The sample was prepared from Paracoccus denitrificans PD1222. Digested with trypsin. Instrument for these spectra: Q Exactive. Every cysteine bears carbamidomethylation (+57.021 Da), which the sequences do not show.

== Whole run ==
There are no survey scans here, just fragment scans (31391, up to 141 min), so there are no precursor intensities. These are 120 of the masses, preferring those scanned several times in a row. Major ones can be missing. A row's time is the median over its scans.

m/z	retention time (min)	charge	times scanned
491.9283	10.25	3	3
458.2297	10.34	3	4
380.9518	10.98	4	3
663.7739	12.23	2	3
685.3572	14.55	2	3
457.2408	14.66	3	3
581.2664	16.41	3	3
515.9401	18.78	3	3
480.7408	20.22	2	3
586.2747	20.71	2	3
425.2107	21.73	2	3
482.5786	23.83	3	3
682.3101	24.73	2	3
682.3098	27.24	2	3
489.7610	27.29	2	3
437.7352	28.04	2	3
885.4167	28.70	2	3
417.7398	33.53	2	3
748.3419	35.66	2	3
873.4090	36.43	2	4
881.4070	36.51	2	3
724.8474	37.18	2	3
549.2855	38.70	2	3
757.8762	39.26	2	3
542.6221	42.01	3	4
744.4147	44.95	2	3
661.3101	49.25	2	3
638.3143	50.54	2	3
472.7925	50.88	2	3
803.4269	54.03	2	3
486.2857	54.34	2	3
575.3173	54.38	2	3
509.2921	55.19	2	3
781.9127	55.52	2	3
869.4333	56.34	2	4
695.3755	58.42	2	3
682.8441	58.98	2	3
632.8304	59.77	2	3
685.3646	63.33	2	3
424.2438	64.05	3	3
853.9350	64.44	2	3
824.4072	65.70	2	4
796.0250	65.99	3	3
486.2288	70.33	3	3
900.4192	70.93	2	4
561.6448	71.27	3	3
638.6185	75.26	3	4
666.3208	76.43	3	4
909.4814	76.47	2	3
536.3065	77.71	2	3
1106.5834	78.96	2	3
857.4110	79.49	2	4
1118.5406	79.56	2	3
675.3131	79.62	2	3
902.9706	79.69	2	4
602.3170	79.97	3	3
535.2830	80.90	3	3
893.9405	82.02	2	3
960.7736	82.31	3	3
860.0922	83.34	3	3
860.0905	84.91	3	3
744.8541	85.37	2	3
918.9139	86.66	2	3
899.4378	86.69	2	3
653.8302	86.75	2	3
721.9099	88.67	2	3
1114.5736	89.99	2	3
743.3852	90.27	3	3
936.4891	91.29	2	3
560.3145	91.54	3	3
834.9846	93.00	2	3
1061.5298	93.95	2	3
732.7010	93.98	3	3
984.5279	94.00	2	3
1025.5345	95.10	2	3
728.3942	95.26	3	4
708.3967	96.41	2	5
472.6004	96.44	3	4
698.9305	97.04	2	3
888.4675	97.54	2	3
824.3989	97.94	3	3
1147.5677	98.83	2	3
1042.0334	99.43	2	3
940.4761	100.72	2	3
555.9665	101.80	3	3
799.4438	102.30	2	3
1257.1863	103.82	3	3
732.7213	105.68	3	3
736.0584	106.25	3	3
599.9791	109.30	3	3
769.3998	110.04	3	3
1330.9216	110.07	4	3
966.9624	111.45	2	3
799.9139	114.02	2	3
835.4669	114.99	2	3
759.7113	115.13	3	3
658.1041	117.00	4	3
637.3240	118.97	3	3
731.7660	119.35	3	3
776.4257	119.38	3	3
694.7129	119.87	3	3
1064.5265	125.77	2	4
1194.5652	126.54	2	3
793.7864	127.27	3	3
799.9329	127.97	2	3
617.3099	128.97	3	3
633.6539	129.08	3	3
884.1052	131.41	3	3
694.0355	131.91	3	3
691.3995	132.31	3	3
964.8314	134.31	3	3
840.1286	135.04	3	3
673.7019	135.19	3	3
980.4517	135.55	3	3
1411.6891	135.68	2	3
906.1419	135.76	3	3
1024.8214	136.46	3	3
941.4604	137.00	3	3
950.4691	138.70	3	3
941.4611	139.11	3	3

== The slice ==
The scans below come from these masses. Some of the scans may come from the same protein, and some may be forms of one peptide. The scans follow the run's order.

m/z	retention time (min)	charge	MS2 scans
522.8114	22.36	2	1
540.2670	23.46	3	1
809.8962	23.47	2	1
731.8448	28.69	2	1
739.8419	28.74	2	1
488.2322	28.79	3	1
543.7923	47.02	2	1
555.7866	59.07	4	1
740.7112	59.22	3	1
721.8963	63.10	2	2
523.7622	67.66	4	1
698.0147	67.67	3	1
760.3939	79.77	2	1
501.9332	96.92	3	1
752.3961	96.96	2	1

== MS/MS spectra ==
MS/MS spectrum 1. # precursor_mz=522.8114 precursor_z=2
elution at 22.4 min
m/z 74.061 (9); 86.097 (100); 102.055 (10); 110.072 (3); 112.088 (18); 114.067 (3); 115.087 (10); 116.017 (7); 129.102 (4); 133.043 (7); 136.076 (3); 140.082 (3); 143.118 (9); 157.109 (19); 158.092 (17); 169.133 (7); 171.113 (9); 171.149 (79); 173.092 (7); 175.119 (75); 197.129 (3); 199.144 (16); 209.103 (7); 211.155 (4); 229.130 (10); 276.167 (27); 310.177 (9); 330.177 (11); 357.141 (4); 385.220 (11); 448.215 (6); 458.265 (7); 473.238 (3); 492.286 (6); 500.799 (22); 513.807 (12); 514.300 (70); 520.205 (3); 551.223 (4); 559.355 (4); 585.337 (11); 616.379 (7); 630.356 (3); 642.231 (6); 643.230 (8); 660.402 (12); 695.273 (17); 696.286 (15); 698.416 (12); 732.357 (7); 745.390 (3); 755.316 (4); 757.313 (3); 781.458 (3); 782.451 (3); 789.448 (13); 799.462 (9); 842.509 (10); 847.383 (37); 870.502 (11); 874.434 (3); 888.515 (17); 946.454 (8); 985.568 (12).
Call: RVETVLTAR [99%]
Protein: Transcriptional regulator, CarD family (Pden_1825, A1B328)
Peak assignments: {"74.061": "imm T", "86.097": "imm L/I", "102.055": "imm E", "112.088": "imm R-17", "157.109": "y1-18", "158.092": "y1-17", "173.092": "internal-TA", "175.119": "y1", "229.130": "y2-17", "330.177": "y3-17", "385.220": "b3", "513.807": "prec-18(2+)", "514.300": "prec-17(2+)", "559.355": "y5", "585.337": "b5", "660.402": "y6", "698.416": "b6", "781.458": "b7-18", "782.451": "b7-17", "789.448": "y7", "799.462": "b7", "842.509": "a8", "870.502": "b8", "888.515": "y8"}
Further peaks fit a co-eluting peptide: HAEGSCLISCGDTR [z=3] - b2 209.103, y2 276.167, y4 448.215, b6 642.231, y6 695.273, b7 755.316

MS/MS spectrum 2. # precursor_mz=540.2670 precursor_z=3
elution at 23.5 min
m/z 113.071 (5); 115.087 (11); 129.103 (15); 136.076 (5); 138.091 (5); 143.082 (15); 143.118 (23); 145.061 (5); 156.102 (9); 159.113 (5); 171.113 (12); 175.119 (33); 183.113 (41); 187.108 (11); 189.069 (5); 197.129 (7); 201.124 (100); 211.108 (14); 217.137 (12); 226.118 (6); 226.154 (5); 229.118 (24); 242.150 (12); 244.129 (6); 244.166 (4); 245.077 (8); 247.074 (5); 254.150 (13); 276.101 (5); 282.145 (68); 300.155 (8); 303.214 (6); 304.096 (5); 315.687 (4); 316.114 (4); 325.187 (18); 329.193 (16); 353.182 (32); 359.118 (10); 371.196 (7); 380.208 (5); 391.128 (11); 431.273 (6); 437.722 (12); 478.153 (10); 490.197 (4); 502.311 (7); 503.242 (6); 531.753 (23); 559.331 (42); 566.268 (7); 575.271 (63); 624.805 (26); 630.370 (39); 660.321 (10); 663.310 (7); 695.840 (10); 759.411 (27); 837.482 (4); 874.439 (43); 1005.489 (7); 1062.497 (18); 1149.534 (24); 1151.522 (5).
Call: EVAAVSGMDEAGAQKR [99%]
Protein: Transcriptional regulator, CarD family (Pden_1825, A1B328)
Peak assignments: {"115.087": "internal-AA-28", "143.082": "internal-AA", "143.118": "internal-VA-28", "145.061": "internal-SG", "159.113": "internal-VS-28", "171.113": "internal-VA", "175.119": "y1", "187.108": "internal-VS", "189.069": "internal-GM", "201.124": "a2", "211.108": "b2-18", "226.118": "internal-VSG-18", "229.118": "b2", "242.150": "internal-VAA", "244.129": "internal-VSG", "245.077": "internal-DE", "247.074": "internal-MD", "276.101": "internal-SGM", "282.145": "b3-18", "300.155": "b3", "303.214": "y2", "304.096": "internal-GMD", "315.687": "y6(2+)", "316.114": "internal-DEA", "353.182": "b4-18", "371.196": "b4", "380.208": "y7(2+)", "391.128": "internal-SGMD", "431.273": "y3", "437.722": "y8(2+)", "502.311": "y4", "503.242": "y9(2+)", "531.753": "y10(2+)", "559.331": "y5", "566.268": "y11-18(2+)", "575.271": "y11(2+)", "624.805": "y12(2+)", "630.370": "y6", "660.321": "y13(2+)", "695.840": "y14(2+)", "759.411": "y7", "874.439": "y8", "1005.489": "y9", "1062.497": "y10", "1149.534": "y11"}

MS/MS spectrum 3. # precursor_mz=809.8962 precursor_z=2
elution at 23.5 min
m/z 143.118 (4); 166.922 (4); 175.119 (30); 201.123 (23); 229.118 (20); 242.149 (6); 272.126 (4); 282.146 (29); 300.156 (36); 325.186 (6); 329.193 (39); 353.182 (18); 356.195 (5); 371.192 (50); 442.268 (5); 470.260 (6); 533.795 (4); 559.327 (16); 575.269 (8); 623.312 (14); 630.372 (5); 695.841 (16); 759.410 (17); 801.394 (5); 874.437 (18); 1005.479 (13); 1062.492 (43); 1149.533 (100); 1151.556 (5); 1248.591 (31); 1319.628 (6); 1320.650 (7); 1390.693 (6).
The same neutral mass as scan 2, at another charge and at about the same time. Recurring here: scan 2's y6, y7, y8, y9, y10, y11, y11(2+) and y14(2+).
Call: EVAAVSGMDEAGAQKR [99%]
Protein: Transcriptional regulator, CarD family (Pden_1825, A1B328)
Peak assignments: {"175.119": "y1", "201.123": "a2", "229.118": "b2", "242.149": "internal-VAA", "282.146": "b3-18", "300.156": "b3", "353.182": "b4-18", "371.192": "b4", "442.268": "a5", "470.260": "b5", "559.327": "y5", "575.269": "y11(2+)", "630.372": "y6", "695.841": "y14(2+)", "759.410": "y7", "874.437": "y8", "1005.479": "y9", "1062.492": "y10", "1149.533": "y11", "1248.591": "y12", "1319.628": "y13"}

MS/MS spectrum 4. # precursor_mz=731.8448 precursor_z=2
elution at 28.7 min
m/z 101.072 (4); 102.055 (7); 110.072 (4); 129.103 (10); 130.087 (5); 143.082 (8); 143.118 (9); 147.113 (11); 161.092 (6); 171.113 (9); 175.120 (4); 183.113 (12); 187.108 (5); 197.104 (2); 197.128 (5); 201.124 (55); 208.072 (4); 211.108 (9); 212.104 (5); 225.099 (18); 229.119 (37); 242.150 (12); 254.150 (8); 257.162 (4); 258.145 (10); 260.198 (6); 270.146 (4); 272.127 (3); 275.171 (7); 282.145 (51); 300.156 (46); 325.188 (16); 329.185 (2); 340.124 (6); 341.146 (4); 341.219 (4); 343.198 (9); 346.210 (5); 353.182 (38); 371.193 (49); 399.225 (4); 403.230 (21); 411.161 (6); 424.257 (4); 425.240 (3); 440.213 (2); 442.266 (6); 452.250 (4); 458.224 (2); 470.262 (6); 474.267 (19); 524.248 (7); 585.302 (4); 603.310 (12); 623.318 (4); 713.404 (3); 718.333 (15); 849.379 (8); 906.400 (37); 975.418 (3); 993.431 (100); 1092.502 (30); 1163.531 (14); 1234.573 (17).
Compared with scan 3, the neutral mass is about 156.10 Da lighter. Recurring here: scan 3's b2, b3, b4 and b5. Shifted by that mass: that scan's y5 to 403.230 (y4 here), y6 to 474.267 (y5 here), y7 to 603.310 (y6 here), y8 to 718.333 (y7 here), y9 to 849.379 (y8 here).
Call: EVAAVSGMDEAGAQK [99%]
Protein: Transcriptional regulator, CarD family (Pden_1825, A1B328)
Peak assignments: {"101.072": "imm Q", "102.055": "a1", "129.103": "y1-18", "130.087": "y1-17", "143.082": "internal-AA", "143.118": "internal-VA-28", "147.113": "y1", "171.113": "internal-VA", "187.108": "internal-VS", "201.124": "a2", "211.108": "b2-18", "229.119": "b2", "242.150": "internal-VAA", "257.162": "y2-18", "258.145": "y2-17", "275.171": "y2", "282.145": "b3-18", "300.156": "b3", "329.185": "y3-17", "341.219": "internal-VAAV", "343.198": "a4", "346.210": "y3", "353.182": "b4-18", "371.193": "b4", "403.230": "y4", "442.266": "a5", "452.250": "b5-18", "470.262": "b5", "474.267": "y5", "585.302": "y6-18", "603.310": "y6", "718.333": "y7", "849.379": "y8", "906.400": "y9", "975.418": "y10-18", "993.431": "y10", "1092.502": "y11", "1163.531": "y12", "1234.573": "y13"}

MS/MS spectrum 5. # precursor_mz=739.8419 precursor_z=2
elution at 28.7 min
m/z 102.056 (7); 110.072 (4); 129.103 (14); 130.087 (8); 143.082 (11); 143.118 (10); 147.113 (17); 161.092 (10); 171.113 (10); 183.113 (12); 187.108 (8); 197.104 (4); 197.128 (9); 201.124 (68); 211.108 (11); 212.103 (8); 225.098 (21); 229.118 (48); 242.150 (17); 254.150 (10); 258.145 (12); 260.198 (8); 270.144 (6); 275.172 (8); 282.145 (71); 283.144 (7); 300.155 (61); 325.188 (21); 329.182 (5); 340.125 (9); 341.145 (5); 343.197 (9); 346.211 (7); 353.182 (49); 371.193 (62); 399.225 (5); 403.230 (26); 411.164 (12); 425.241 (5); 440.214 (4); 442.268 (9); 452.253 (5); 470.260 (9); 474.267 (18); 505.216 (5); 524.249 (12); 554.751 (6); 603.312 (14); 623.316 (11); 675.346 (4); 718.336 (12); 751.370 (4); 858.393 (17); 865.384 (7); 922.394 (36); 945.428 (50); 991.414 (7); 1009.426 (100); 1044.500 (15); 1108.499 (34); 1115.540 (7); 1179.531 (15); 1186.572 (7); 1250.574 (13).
Against scan 4, this peptide measures about 15.99 Da heavier. The peaks in common include that scan's b5, y1, y2, y3, y4, y5, y6 and y7. Shifted by that mass: that scan's y9 to 922.394, y10 to 1009.426, y11 to 1108.499, y12 to 1179.531, y13 to 1250.574.
Call: EVAAVSGM(+15.99)DEAGAQK [99%]
Protein: Transcriptional regulator, CarD family (Pden_1825, A1B328)
Peak assignments: {"102.056": "a1", "129.103": "y1-18", "130.087": "y1-17", "143.082": "internal-AA", "143.118": "internal-VA-28", "147.113": "y1", "171.113": "internal-VA", "187.108": "internal-VS", "201.124": "a2", "211.108": "b2-18", "229.118": "b2", "242.150": "internal-VAA", "258.145": "y2-17", "275.172": "y2", "282.145": "b3-18", "300.155": "b3", "329.182": "y3-17", "343.197": "a4", "346.211": "y3", "353.182": "b4-18", "371.193": "b4", "403.230": "y4", "442.268": "a5", "452.253": "b5-18", "470.260": "b5", "474.267": "y5", "505.216": "y10(2+)", "554.751": "y11(2+)", "603.312": "y6", "718.336": "y7", "858.393": "y9-64", "922.394": "y9", "945.428": "y10-64", "991.414": "y10-18", "1009.426": "y10", "1044.500": "y11-64", "1108.499": "y11", "1115.540": "y12-64", "1179.531": "y12", "1186.572": "y13-64", "1250.574": "y13"}

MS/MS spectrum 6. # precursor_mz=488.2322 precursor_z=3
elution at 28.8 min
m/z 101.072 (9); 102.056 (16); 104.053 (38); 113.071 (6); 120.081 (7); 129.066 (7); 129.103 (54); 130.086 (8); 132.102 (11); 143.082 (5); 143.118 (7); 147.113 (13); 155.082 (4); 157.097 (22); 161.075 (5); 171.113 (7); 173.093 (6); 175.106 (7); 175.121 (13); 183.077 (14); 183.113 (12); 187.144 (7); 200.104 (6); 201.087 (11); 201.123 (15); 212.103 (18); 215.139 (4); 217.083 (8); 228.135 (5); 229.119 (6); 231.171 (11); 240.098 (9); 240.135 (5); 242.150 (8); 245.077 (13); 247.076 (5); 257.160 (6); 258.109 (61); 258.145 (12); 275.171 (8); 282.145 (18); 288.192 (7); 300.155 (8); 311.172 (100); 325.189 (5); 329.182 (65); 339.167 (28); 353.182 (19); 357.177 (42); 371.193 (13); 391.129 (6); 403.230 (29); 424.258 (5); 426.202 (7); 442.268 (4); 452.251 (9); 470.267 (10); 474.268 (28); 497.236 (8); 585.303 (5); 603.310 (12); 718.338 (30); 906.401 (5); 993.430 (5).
Same neutral mass as scan 4, at another charge and at about the same time. Shared peaks include that scan's y1, y2, y4, y5, y6, y7, y9 and y10.
Call: EVAAVSGMDEAGAQK [99%]
Protein: Transcriptional regulator, CarD family (Pden_1825, A1B328)
Peak assignments: {"101.072": "imm Q", "102.056": "a1", "104.053": "imm M", "129.103": "y1-18", "130.086": "y1-17", "147.113": "y1", "200.104": "internal-AGA", "201.123": "a2", "229.119": "b2", "240.098": "internal-EAG-18", "242.150": "internal-VAA", "257.160": "y2-18", "258.109": "internal-EAG", "258.145": "y2-17", "275.171": "y2", "282.145": "b3-18", "300.155": "b3", "329.182": "y3-17", "353.182": "b4-18", "371.193": "b4", "391.129": "internal-SGMD", "403.230": "y4", "452.251": "b5-18", "474.268": "y5", "585.303": "y6-18", "603.310": "y6", "718.338": "y7", "906.401": "y9", "993.430": "y10"}

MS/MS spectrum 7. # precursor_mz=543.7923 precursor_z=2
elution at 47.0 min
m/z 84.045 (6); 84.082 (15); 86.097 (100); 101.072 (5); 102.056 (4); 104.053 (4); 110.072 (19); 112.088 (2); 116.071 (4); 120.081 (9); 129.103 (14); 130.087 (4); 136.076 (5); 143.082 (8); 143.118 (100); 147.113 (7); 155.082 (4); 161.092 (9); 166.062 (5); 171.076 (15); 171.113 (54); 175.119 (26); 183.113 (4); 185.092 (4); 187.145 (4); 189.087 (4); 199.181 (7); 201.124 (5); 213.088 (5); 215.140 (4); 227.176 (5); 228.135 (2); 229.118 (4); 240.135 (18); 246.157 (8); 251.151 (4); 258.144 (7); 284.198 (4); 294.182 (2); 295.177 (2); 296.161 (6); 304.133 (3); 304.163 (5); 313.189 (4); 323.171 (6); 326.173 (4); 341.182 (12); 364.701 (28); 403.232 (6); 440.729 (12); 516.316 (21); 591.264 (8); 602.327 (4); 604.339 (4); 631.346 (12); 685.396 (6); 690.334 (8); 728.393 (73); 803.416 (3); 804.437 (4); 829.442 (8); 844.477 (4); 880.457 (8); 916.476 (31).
Call: GLSTPDLVER [99%]
Protein: Transcriptional regulator, CarD family (Pden_1825, A1B328)
Peak assignments: {"84.045": "imm E-18", "86.097": "imm L/I", "102.056": "imm E", "112.088": "imm R-17", "143.118": "a2", "161.092": "internal-ST-28", "171.076": "internal-ST-18", "171.113": "b2", "175.119": "y1", "183.113": "internal-LS-18", "185.092": "internal-PD-28", "189.087": "internal-ST", "201.124": "internal-LS", "213.088": "internal-PD", "229.118": "internal-DL", "240.135": "b3-18", "258.144": "b3", "304.163": "y2", "326.173": "internal-PDL", "341.182": "b4-18", "364.701": "y6(2+)", "403.232": "y3", "516.316": "y4", "631.346": "y5", "728.393": "y6", "829.442": "y7", "916.476": "y8"}

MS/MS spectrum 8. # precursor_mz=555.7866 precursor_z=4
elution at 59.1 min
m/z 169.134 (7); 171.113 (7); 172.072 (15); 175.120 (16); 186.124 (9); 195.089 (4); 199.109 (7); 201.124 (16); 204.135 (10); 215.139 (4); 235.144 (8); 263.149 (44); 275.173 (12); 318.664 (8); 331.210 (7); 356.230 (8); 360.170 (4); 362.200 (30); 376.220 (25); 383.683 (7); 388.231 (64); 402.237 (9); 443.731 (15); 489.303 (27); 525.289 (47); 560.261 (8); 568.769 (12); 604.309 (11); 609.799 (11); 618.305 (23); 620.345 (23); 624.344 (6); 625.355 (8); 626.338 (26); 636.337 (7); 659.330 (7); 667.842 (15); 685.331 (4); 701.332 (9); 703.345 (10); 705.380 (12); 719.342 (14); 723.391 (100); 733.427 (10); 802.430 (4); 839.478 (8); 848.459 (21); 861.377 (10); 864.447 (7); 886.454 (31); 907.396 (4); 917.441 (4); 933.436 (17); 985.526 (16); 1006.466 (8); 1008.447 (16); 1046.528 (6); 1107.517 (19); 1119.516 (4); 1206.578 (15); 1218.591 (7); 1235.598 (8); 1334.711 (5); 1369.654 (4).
Call: KTEFRPDDFVVYPTHGVGR [99%]
Protein: Transcriptional regulator, CarD family (Pden_1825, A1B328)
Peak assignments: {"171.113": "internal-PT-28", "175.120": "y1", "195.089": "internal-HG", "199.109": "internal-PT", "263.149": "y5(2+)", "331.210": "y3", "362.200": "y7(2+)", "388.231": "y4", "443.731": "y8(2+)", "525.289": "y5", "560.261": "b9-17(2+)", "568.769": "b9(2+)", "609.799": "b10-17(2+)", "618.305": "b10(2+)", "626.338": "y6", "659.330": "b11-17(2+)", "667.842": "b11(2+)", "705.380": "y7-18", "723.391": "y7", "886.454": "y8", "985.526": "y9", "1046.528": "y18(2+)", "1119.516": "b9-17", "1218.591": "b10-17", "1235.598": "b10"}
Further peaks fit a co-eluting peptide: KVQM(+15.99)DTVDLMLTAGK [z=3] - y2 204.135, y3 275.173, b3 356.230, y4 376.220, y5 489.303, y6 620.345, b6 719.342, y7 733.427, y8 848.459, b8 933.436

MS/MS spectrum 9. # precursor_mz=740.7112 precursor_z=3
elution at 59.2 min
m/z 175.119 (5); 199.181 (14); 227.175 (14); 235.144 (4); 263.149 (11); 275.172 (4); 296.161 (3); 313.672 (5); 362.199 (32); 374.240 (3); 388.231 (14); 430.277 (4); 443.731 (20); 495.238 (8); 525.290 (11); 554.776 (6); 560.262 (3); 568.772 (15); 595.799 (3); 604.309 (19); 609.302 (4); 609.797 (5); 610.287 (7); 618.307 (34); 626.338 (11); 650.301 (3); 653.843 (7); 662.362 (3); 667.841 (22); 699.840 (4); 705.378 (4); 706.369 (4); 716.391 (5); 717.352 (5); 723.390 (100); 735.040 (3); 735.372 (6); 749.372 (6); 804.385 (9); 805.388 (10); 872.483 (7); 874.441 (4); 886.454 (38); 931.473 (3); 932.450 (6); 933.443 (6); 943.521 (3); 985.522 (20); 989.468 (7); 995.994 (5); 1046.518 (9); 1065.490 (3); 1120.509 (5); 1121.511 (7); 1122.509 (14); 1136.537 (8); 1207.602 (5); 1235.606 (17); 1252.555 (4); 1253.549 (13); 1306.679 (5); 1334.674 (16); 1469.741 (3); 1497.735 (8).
Same neutral mass as scan 8, at another charge and at about the same time. Shared peaks include that scan's y5(2+), y6, y7, y7(2+), y8, y8(2+), y9 and y18(2+).
Call: KTEFRPDDFVVYPTHGVGR [99%]
Protein: Transcriptional regulator, CarD family (Pden_1825, A1B328)
Peak assignments: {"175.119": "y1", "263.149": "y5(2+)", "313.672": "y6(2+)", "362.199": "y7(2+)", "388.231": "y4", "443.731": "y8(2+)", "495.238": "b8(2+)", "525.290": "y5", "560.262": "b9-17(2+)", "568.772": "b9(2+)", "609.797": "b10-17(2+)", "618.307": "b10(2+)", "626.338": "y6", "662.362": "b5", "667.841": "b11(2+)", "705.378": "y7-18", "706.369": "y7-17", "723.390": "y7", "735.040": "prec-17(3+)", "735.372": "prec-17(3+) M+1", "749.372": "b12(2+)", "874.441": "b7", "886.454": "y8", "931.473": "y16(2+)", "985.522": "y9", "989.468": "b8", "995.994": "y17(2+)", "1046.518": "y18(2+)", "1136.537": "b9", "1235.606": "b10", "1306.679": "a11", "1334.674": "b11", "1469.741": "a12", "1497.735": "b12"}

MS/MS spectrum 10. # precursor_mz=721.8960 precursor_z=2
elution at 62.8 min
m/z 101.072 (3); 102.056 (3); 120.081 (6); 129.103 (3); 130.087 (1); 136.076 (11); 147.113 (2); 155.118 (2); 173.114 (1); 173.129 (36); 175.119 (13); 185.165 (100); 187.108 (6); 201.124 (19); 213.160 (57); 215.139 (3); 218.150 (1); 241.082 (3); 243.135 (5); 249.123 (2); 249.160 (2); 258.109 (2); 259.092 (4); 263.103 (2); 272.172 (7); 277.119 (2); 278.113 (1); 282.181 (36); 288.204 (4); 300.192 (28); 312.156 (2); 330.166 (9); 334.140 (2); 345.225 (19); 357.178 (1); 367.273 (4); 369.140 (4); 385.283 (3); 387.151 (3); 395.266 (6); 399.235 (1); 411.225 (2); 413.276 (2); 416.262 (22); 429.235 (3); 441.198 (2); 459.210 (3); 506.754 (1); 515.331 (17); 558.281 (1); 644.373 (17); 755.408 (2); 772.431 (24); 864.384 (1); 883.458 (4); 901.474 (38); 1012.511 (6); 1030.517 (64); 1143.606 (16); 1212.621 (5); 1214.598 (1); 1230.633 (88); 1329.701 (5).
Call: IVSIEEQEVAGLR [99%]
Protein: Transcriptional regulator, CarD family (Pden_1825, A1B328)
Peak assignments: {"101.072": "imm Q", "102.056": "imm E", "173.129": "internal-SI-28", "175.119": "y1", "185.165": "a2", "187.108": "internal-VS", "201.124": "internal-SI", "213.160": "b2", "215.139": "internal-IE-28", "241.082": "internal-EE-18", "243.135": "internal-IE", "258.109": "internal-EQ", "259.092": "internal-EE", "282.181": "b3-18", "288.204": "y2", "300.192": "b3", "312.156": "internal-SIE-18", "330.166": "internal-SIE", "345.225": "y3", "357.178": "internal-QEV", "369.140": "internal-EEQ-18", "385.283": "a4", "387.151": "internal-EEQ", "395.266": "b4-18", "399.235": "y4-17", "413.276": "b4", "416.262": "y4", "429.235": "internal-VSIE", "459.210": "internal-SIEE", "506.754": "y9-18(2+)", "515.331": "y5", "644.373": "y6", "755.408": "y7-17", "772.431": "y7", "883.458": "y8-18", "901.474": "y8", "1012.511": "y9-18", "1030.517": "y9", "1143.606": "y10", "1212.621": "y11-18", "1230.633": "y11", "1329.701": "y12"}

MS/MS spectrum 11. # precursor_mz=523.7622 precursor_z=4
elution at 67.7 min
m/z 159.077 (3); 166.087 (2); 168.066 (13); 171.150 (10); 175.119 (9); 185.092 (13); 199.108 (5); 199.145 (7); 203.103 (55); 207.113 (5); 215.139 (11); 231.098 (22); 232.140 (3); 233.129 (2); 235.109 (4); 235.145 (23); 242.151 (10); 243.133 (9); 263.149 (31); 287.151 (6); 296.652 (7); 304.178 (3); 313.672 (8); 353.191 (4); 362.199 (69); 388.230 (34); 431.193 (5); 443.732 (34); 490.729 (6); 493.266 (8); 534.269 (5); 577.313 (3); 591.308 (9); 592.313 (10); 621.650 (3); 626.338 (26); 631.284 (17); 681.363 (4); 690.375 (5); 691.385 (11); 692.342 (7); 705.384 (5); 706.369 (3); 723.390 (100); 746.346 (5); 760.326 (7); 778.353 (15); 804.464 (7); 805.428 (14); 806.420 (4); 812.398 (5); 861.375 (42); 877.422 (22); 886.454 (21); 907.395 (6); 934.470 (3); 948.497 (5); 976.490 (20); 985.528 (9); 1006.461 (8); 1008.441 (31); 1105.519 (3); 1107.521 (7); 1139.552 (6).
Relative to scan 9, this peptide measures about 128.09 Da lighter. The peaks in common include scan 9's y5(2+), y6, y6(2+), y7, y7(2+), y8, y8(2+) and y9. Moved by the same mass, divided by the ion's charge: that scan's b5 to 534.269 (b4 here), b7 to 746.346 (b6 here), b8 to 861.375 (b7 here), b8(2+) to 431.193 (b7(2+) here), b9 to 1008.441 (b8 here).
Call: TEFRPDDFVVYPTHGVGR [99%]
Protein: Transcriptional regulator, CarD family (Pden_1825, A1B328)
Peak assignments: {"171.150": "internal-VV-28", "175.119": "y1", "199.108": "internal-PT", "199.145": "internal-VV", "203.103": "a2", "231.098": "b2", "232.140": "y2", "263.149": "y5(2+)", "304.178": "internal-FR", "313.672": "y6(2+)", "353.191": "y7-18(2+)", "362.199": "y7(2+)", "388.230": "y4", "431.193": "b7(2+)", "443.732": "y8(2+)", "493.266": "y9(2+)", "534.269": "b4", "626.338": "y6", "705.384": "y7-18", "706.369": "y7-17", "723.390": "y7", "746.346": "b6", "861.375": "b7", "886.454": "y8", "985.528": "y9", "1008.441": "b8", "1107.521": "b9"}

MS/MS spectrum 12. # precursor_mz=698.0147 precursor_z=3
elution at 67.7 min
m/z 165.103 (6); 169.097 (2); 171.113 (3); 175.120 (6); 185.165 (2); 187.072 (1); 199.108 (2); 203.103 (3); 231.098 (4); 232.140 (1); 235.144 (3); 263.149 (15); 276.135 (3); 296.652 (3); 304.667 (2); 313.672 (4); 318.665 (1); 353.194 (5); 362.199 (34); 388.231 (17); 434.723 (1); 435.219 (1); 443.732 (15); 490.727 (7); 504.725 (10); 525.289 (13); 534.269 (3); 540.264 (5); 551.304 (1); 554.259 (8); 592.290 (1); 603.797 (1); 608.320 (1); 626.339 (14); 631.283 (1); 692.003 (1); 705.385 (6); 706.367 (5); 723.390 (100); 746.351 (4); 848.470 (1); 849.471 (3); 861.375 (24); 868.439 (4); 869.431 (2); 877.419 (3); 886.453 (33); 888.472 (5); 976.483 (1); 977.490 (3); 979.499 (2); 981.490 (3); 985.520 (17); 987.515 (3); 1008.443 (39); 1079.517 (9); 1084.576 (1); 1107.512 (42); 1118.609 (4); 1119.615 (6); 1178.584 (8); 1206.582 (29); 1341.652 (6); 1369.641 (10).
The same neutral mass as scan 11, in a different charge state and at about the same time. The peaks in common include scan 11's y5(2+), y6, y6(2+), y7, y7(2+), y8, y8(2+) and y9.
Call: TEFRPDDFVVYPTHGVGR [99%]
Protein: Transcriptional regulator, CarD family (Pden_1825, A1B328)
Peak assignments: {"171.113": "internal-PT-28", "175.120": "y1", "199.108": "internal-PT", "203.103": "a2", "231.098": "b2", "232.140": "y2", "263.149": "y5(2+)", "304.667": "y6-18(2+)", "313.672": "y6(2+)", "353.194": "y7-18(2+)", "362.199": "y7(2+)", "388.231": "y4", "434.723": "y8-18(2+)", "435.219": "y8-17(2+)", "443.732": "y8(2+)", "504.725": "b8(2+)", "525.289": "y5", "534.269": "b4", "554.259": "b9(2+)", "603.797": "b10(2+)", "626.339": "y6", "705.385": "y7-18", "706.367": "y7-17", "723.390": "y7", "746.351": "b6", "861.375": "b7", "868.439": "y8-18", "869.431": "y8-17", "886.453": "y8", "985.520": "y9", "1008.443": "b8", "1079.517": "a9", "1107.512": "b9", "1178.584": "a10", "1206.582": "b10", "1341.652": "a11", "1369.641": "b11"}

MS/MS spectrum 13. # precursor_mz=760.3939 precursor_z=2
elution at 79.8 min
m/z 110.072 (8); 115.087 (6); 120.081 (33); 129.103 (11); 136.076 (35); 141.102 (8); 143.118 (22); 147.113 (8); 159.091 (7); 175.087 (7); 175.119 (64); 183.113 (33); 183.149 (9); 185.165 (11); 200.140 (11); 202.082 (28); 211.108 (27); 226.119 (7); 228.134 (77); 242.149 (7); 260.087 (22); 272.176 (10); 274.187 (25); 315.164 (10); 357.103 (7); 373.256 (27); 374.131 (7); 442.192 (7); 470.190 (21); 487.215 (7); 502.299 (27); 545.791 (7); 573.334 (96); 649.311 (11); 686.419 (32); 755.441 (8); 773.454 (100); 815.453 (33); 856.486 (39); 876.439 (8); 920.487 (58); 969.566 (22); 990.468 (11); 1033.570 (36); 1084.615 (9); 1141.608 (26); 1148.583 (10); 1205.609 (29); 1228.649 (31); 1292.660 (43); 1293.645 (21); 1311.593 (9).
Call: INSGDLM(+15.99)SIAEVVR [99%]
Protein: Transcriptional regulator, CarD family (Pden_1825, A1B328)
Peak assignments: {"175.119": "y1", "200.140": "a2", "202.082": "internal-NS", "211.108": "b2-17", "228.134": "b2", "260.087": "internal-SGD", "274.187": "y2", "315.164": "b3", "373.256": "y3", "374.131": "internal-NSGD", "470.190": "b5-17", "487.215": "b5", "502.299": "y4", "573.334": "y5", "686.419": "y6", "755.441": "y7-18", "773.454": "y7", "856.486": "y8-64", "920.487": "y8", "1033.570": "y9", "1205.609": "y11", "1228.649": "y12-64", "1292.660": "y12"}

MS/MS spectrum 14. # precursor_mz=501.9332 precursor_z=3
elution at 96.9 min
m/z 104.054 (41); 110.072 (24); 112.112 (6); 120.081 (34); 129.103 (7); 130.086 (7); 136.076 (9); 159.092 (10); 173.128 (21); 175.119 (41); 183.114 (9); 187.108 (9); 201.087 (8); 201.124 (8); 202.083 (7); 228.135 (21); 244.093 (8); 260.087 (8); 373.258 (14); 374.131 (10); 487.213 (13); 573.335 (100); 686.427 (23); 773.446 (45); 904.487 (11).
Against scan 13, the neutral mass is about 16.00 Da lighter. Recurring here: scan 13's b2, b5, y1, y3, y5, y6 and y7. Moved by the same mass: scan 13's y8 to 904.487.
Call: INSGDLMSIAEVVR [99%]
Protein: Transcriptional regulator, CarD family (Pden_1825, A1B328)
Peak assignments: {"104.054": "imm M", "173.128": "internal-SI-28", "175.119": "y1", "183.114": "internal-SI-18", "201.087": "internal-AE", "201.124": "internal-SI", "202.083": "internal-NS", "228.135": "b2", "260.087": "internal-SGD", "373.258": "y3", "374.131": "internal-NSGD", "487.213": "b5", "573.335": "y5", "686.427": "y6", "773.446": "y7", "904.487": "y8"}

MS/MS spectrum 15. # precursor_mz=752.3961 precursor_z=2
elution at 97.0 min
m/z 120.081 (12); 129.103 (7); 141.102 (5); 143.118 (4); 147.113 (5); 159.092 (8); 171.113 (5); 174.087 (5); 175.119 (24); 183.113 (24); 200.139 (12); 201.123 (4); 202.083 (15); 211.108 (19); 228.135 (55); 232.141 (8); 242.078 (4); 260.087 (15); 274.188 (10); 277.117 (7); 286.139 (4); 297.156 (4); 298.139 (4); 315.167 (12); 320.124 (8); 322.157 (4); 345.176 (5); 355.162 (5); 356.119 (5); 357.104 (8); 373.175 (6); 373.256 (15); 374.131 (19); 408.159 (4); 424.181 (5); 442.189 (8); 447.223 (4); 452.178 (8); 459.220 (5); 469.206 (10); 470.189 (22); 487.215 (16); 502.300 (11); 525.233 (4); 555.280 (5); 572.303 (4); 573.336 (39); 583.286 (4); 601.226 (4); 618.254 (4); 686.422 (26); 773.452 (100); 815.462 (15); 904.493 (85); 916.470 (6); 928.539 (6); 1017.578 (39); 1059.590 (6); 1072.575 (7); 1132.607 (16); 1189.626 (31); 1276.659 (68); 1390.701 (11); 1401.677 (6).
Same neutral mass as scan 14, at another charge and at about the same time. The peaks in common include that scan's b2, b5, y1, y3, y5, y6, y7 and y8.
Call: INSGDLMSIAEVVR [99%]
Protein: Transcriptional regulator, CarD family (Pden_1825, A1B328)
Peak assignments: {"174.087": "internal-NS-28", "175.119": "y1", "183.113": "internal-SI-18", "200.139": "a2", "201.123": "internal-SI", "202.083": "internal-NS", "211.108": "b2-17", "228.135": "b2", "242.078": "internal-SGD-18", "260.087": "internal-SGD", "274.188": "y2", "286.139": "internal-GDL", "297.156": "b3-18", "298.139": "b3-17", "315.167": "b3", "355.162": "b4-17", "373.175": "internal-SGDL", "373.256": "y3", "374.131": "internal-NSGD", "459.220": "a5", "469.206": "b5-18", "470.189": "b5-17", "487.215": "b5", "502.300": "y4", "573.336": "y5", "686.422": "y6", "773.452": "y7", "904.493": "y8", "1017.578": "y9", "1132.607": "y10", "1189.626": "y11", "1276.659": "y12", "1390.701": "y13"}

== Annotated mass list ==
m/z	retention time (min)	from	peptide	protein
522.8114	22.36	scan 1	RVETVLTAR	Transcriptional regulator, CarD family (A1B328)
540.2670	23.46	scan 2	EVAAVSGMDEAGAQKR	Transcriptional regulator, CarD family (A1B328)
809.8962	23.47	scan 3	EVAAVSGMDEAGAQKR	Transcriptional regulator, CarD family (A1B328)
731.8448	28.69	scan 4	EVAAVSGMDEAGAQK	Transcriptional regulator, CarD family (A1B328)
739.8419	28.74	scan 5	EVAAVSGM(+15.99)DEAGAQK	Transcriptional regulator, CarD family (A1B328)
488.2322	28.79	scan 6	EVAAVSGMDEAGAQK	Transcriptional regulator, CarD family (A1B328)
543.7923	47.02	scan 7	GLSTPDLVER	Transcriptional regulator, CarD family (A1B328)
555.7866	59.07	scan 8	KTEFRPDDFVVYPTHGVGR	Transcriptional regulator, CarD family (A1B328)
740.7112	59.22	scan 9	KTEFRPDDFVVYPTHGVGR	Transcriptional regulator, CarD family (A1B328)
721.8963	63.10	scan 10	IVSIEEQEVAGLR	Transcriptional regulator, CarD family (A1B328)
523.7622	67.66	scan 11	TEFRPDDFVVYPTHGVGR	Transcriptional regulator, CarD family (A1B328)
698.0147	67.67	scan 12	TEFRPDDFVVYPTHGVGR	Transcriptional regulator, CarD family (A1B328)
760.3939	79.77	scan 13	INSGDLM(+15.99)SIAEVVR	Transcriptional regulator, CarD family (A1B328)
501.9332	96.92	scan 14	INSGDLMSIAEVVR	Transcriptional regulator, CarD family (A1B328)
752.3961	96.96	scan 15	INSGDLMSIAEVVR	Transcriptional regulator, CarD family (A1B328)

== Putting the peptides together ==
- Scans 1, 2, 3, 4, 5, 6, 7, 8, 9, 10, 11, 12, 13, 14 and 15: 8 peptides of Transcriptional regulator, CarD family (Pden_1825, A1B328). These scans cover residues 6-37, 66-75, 102-115 and 144-167 of its 169 residues.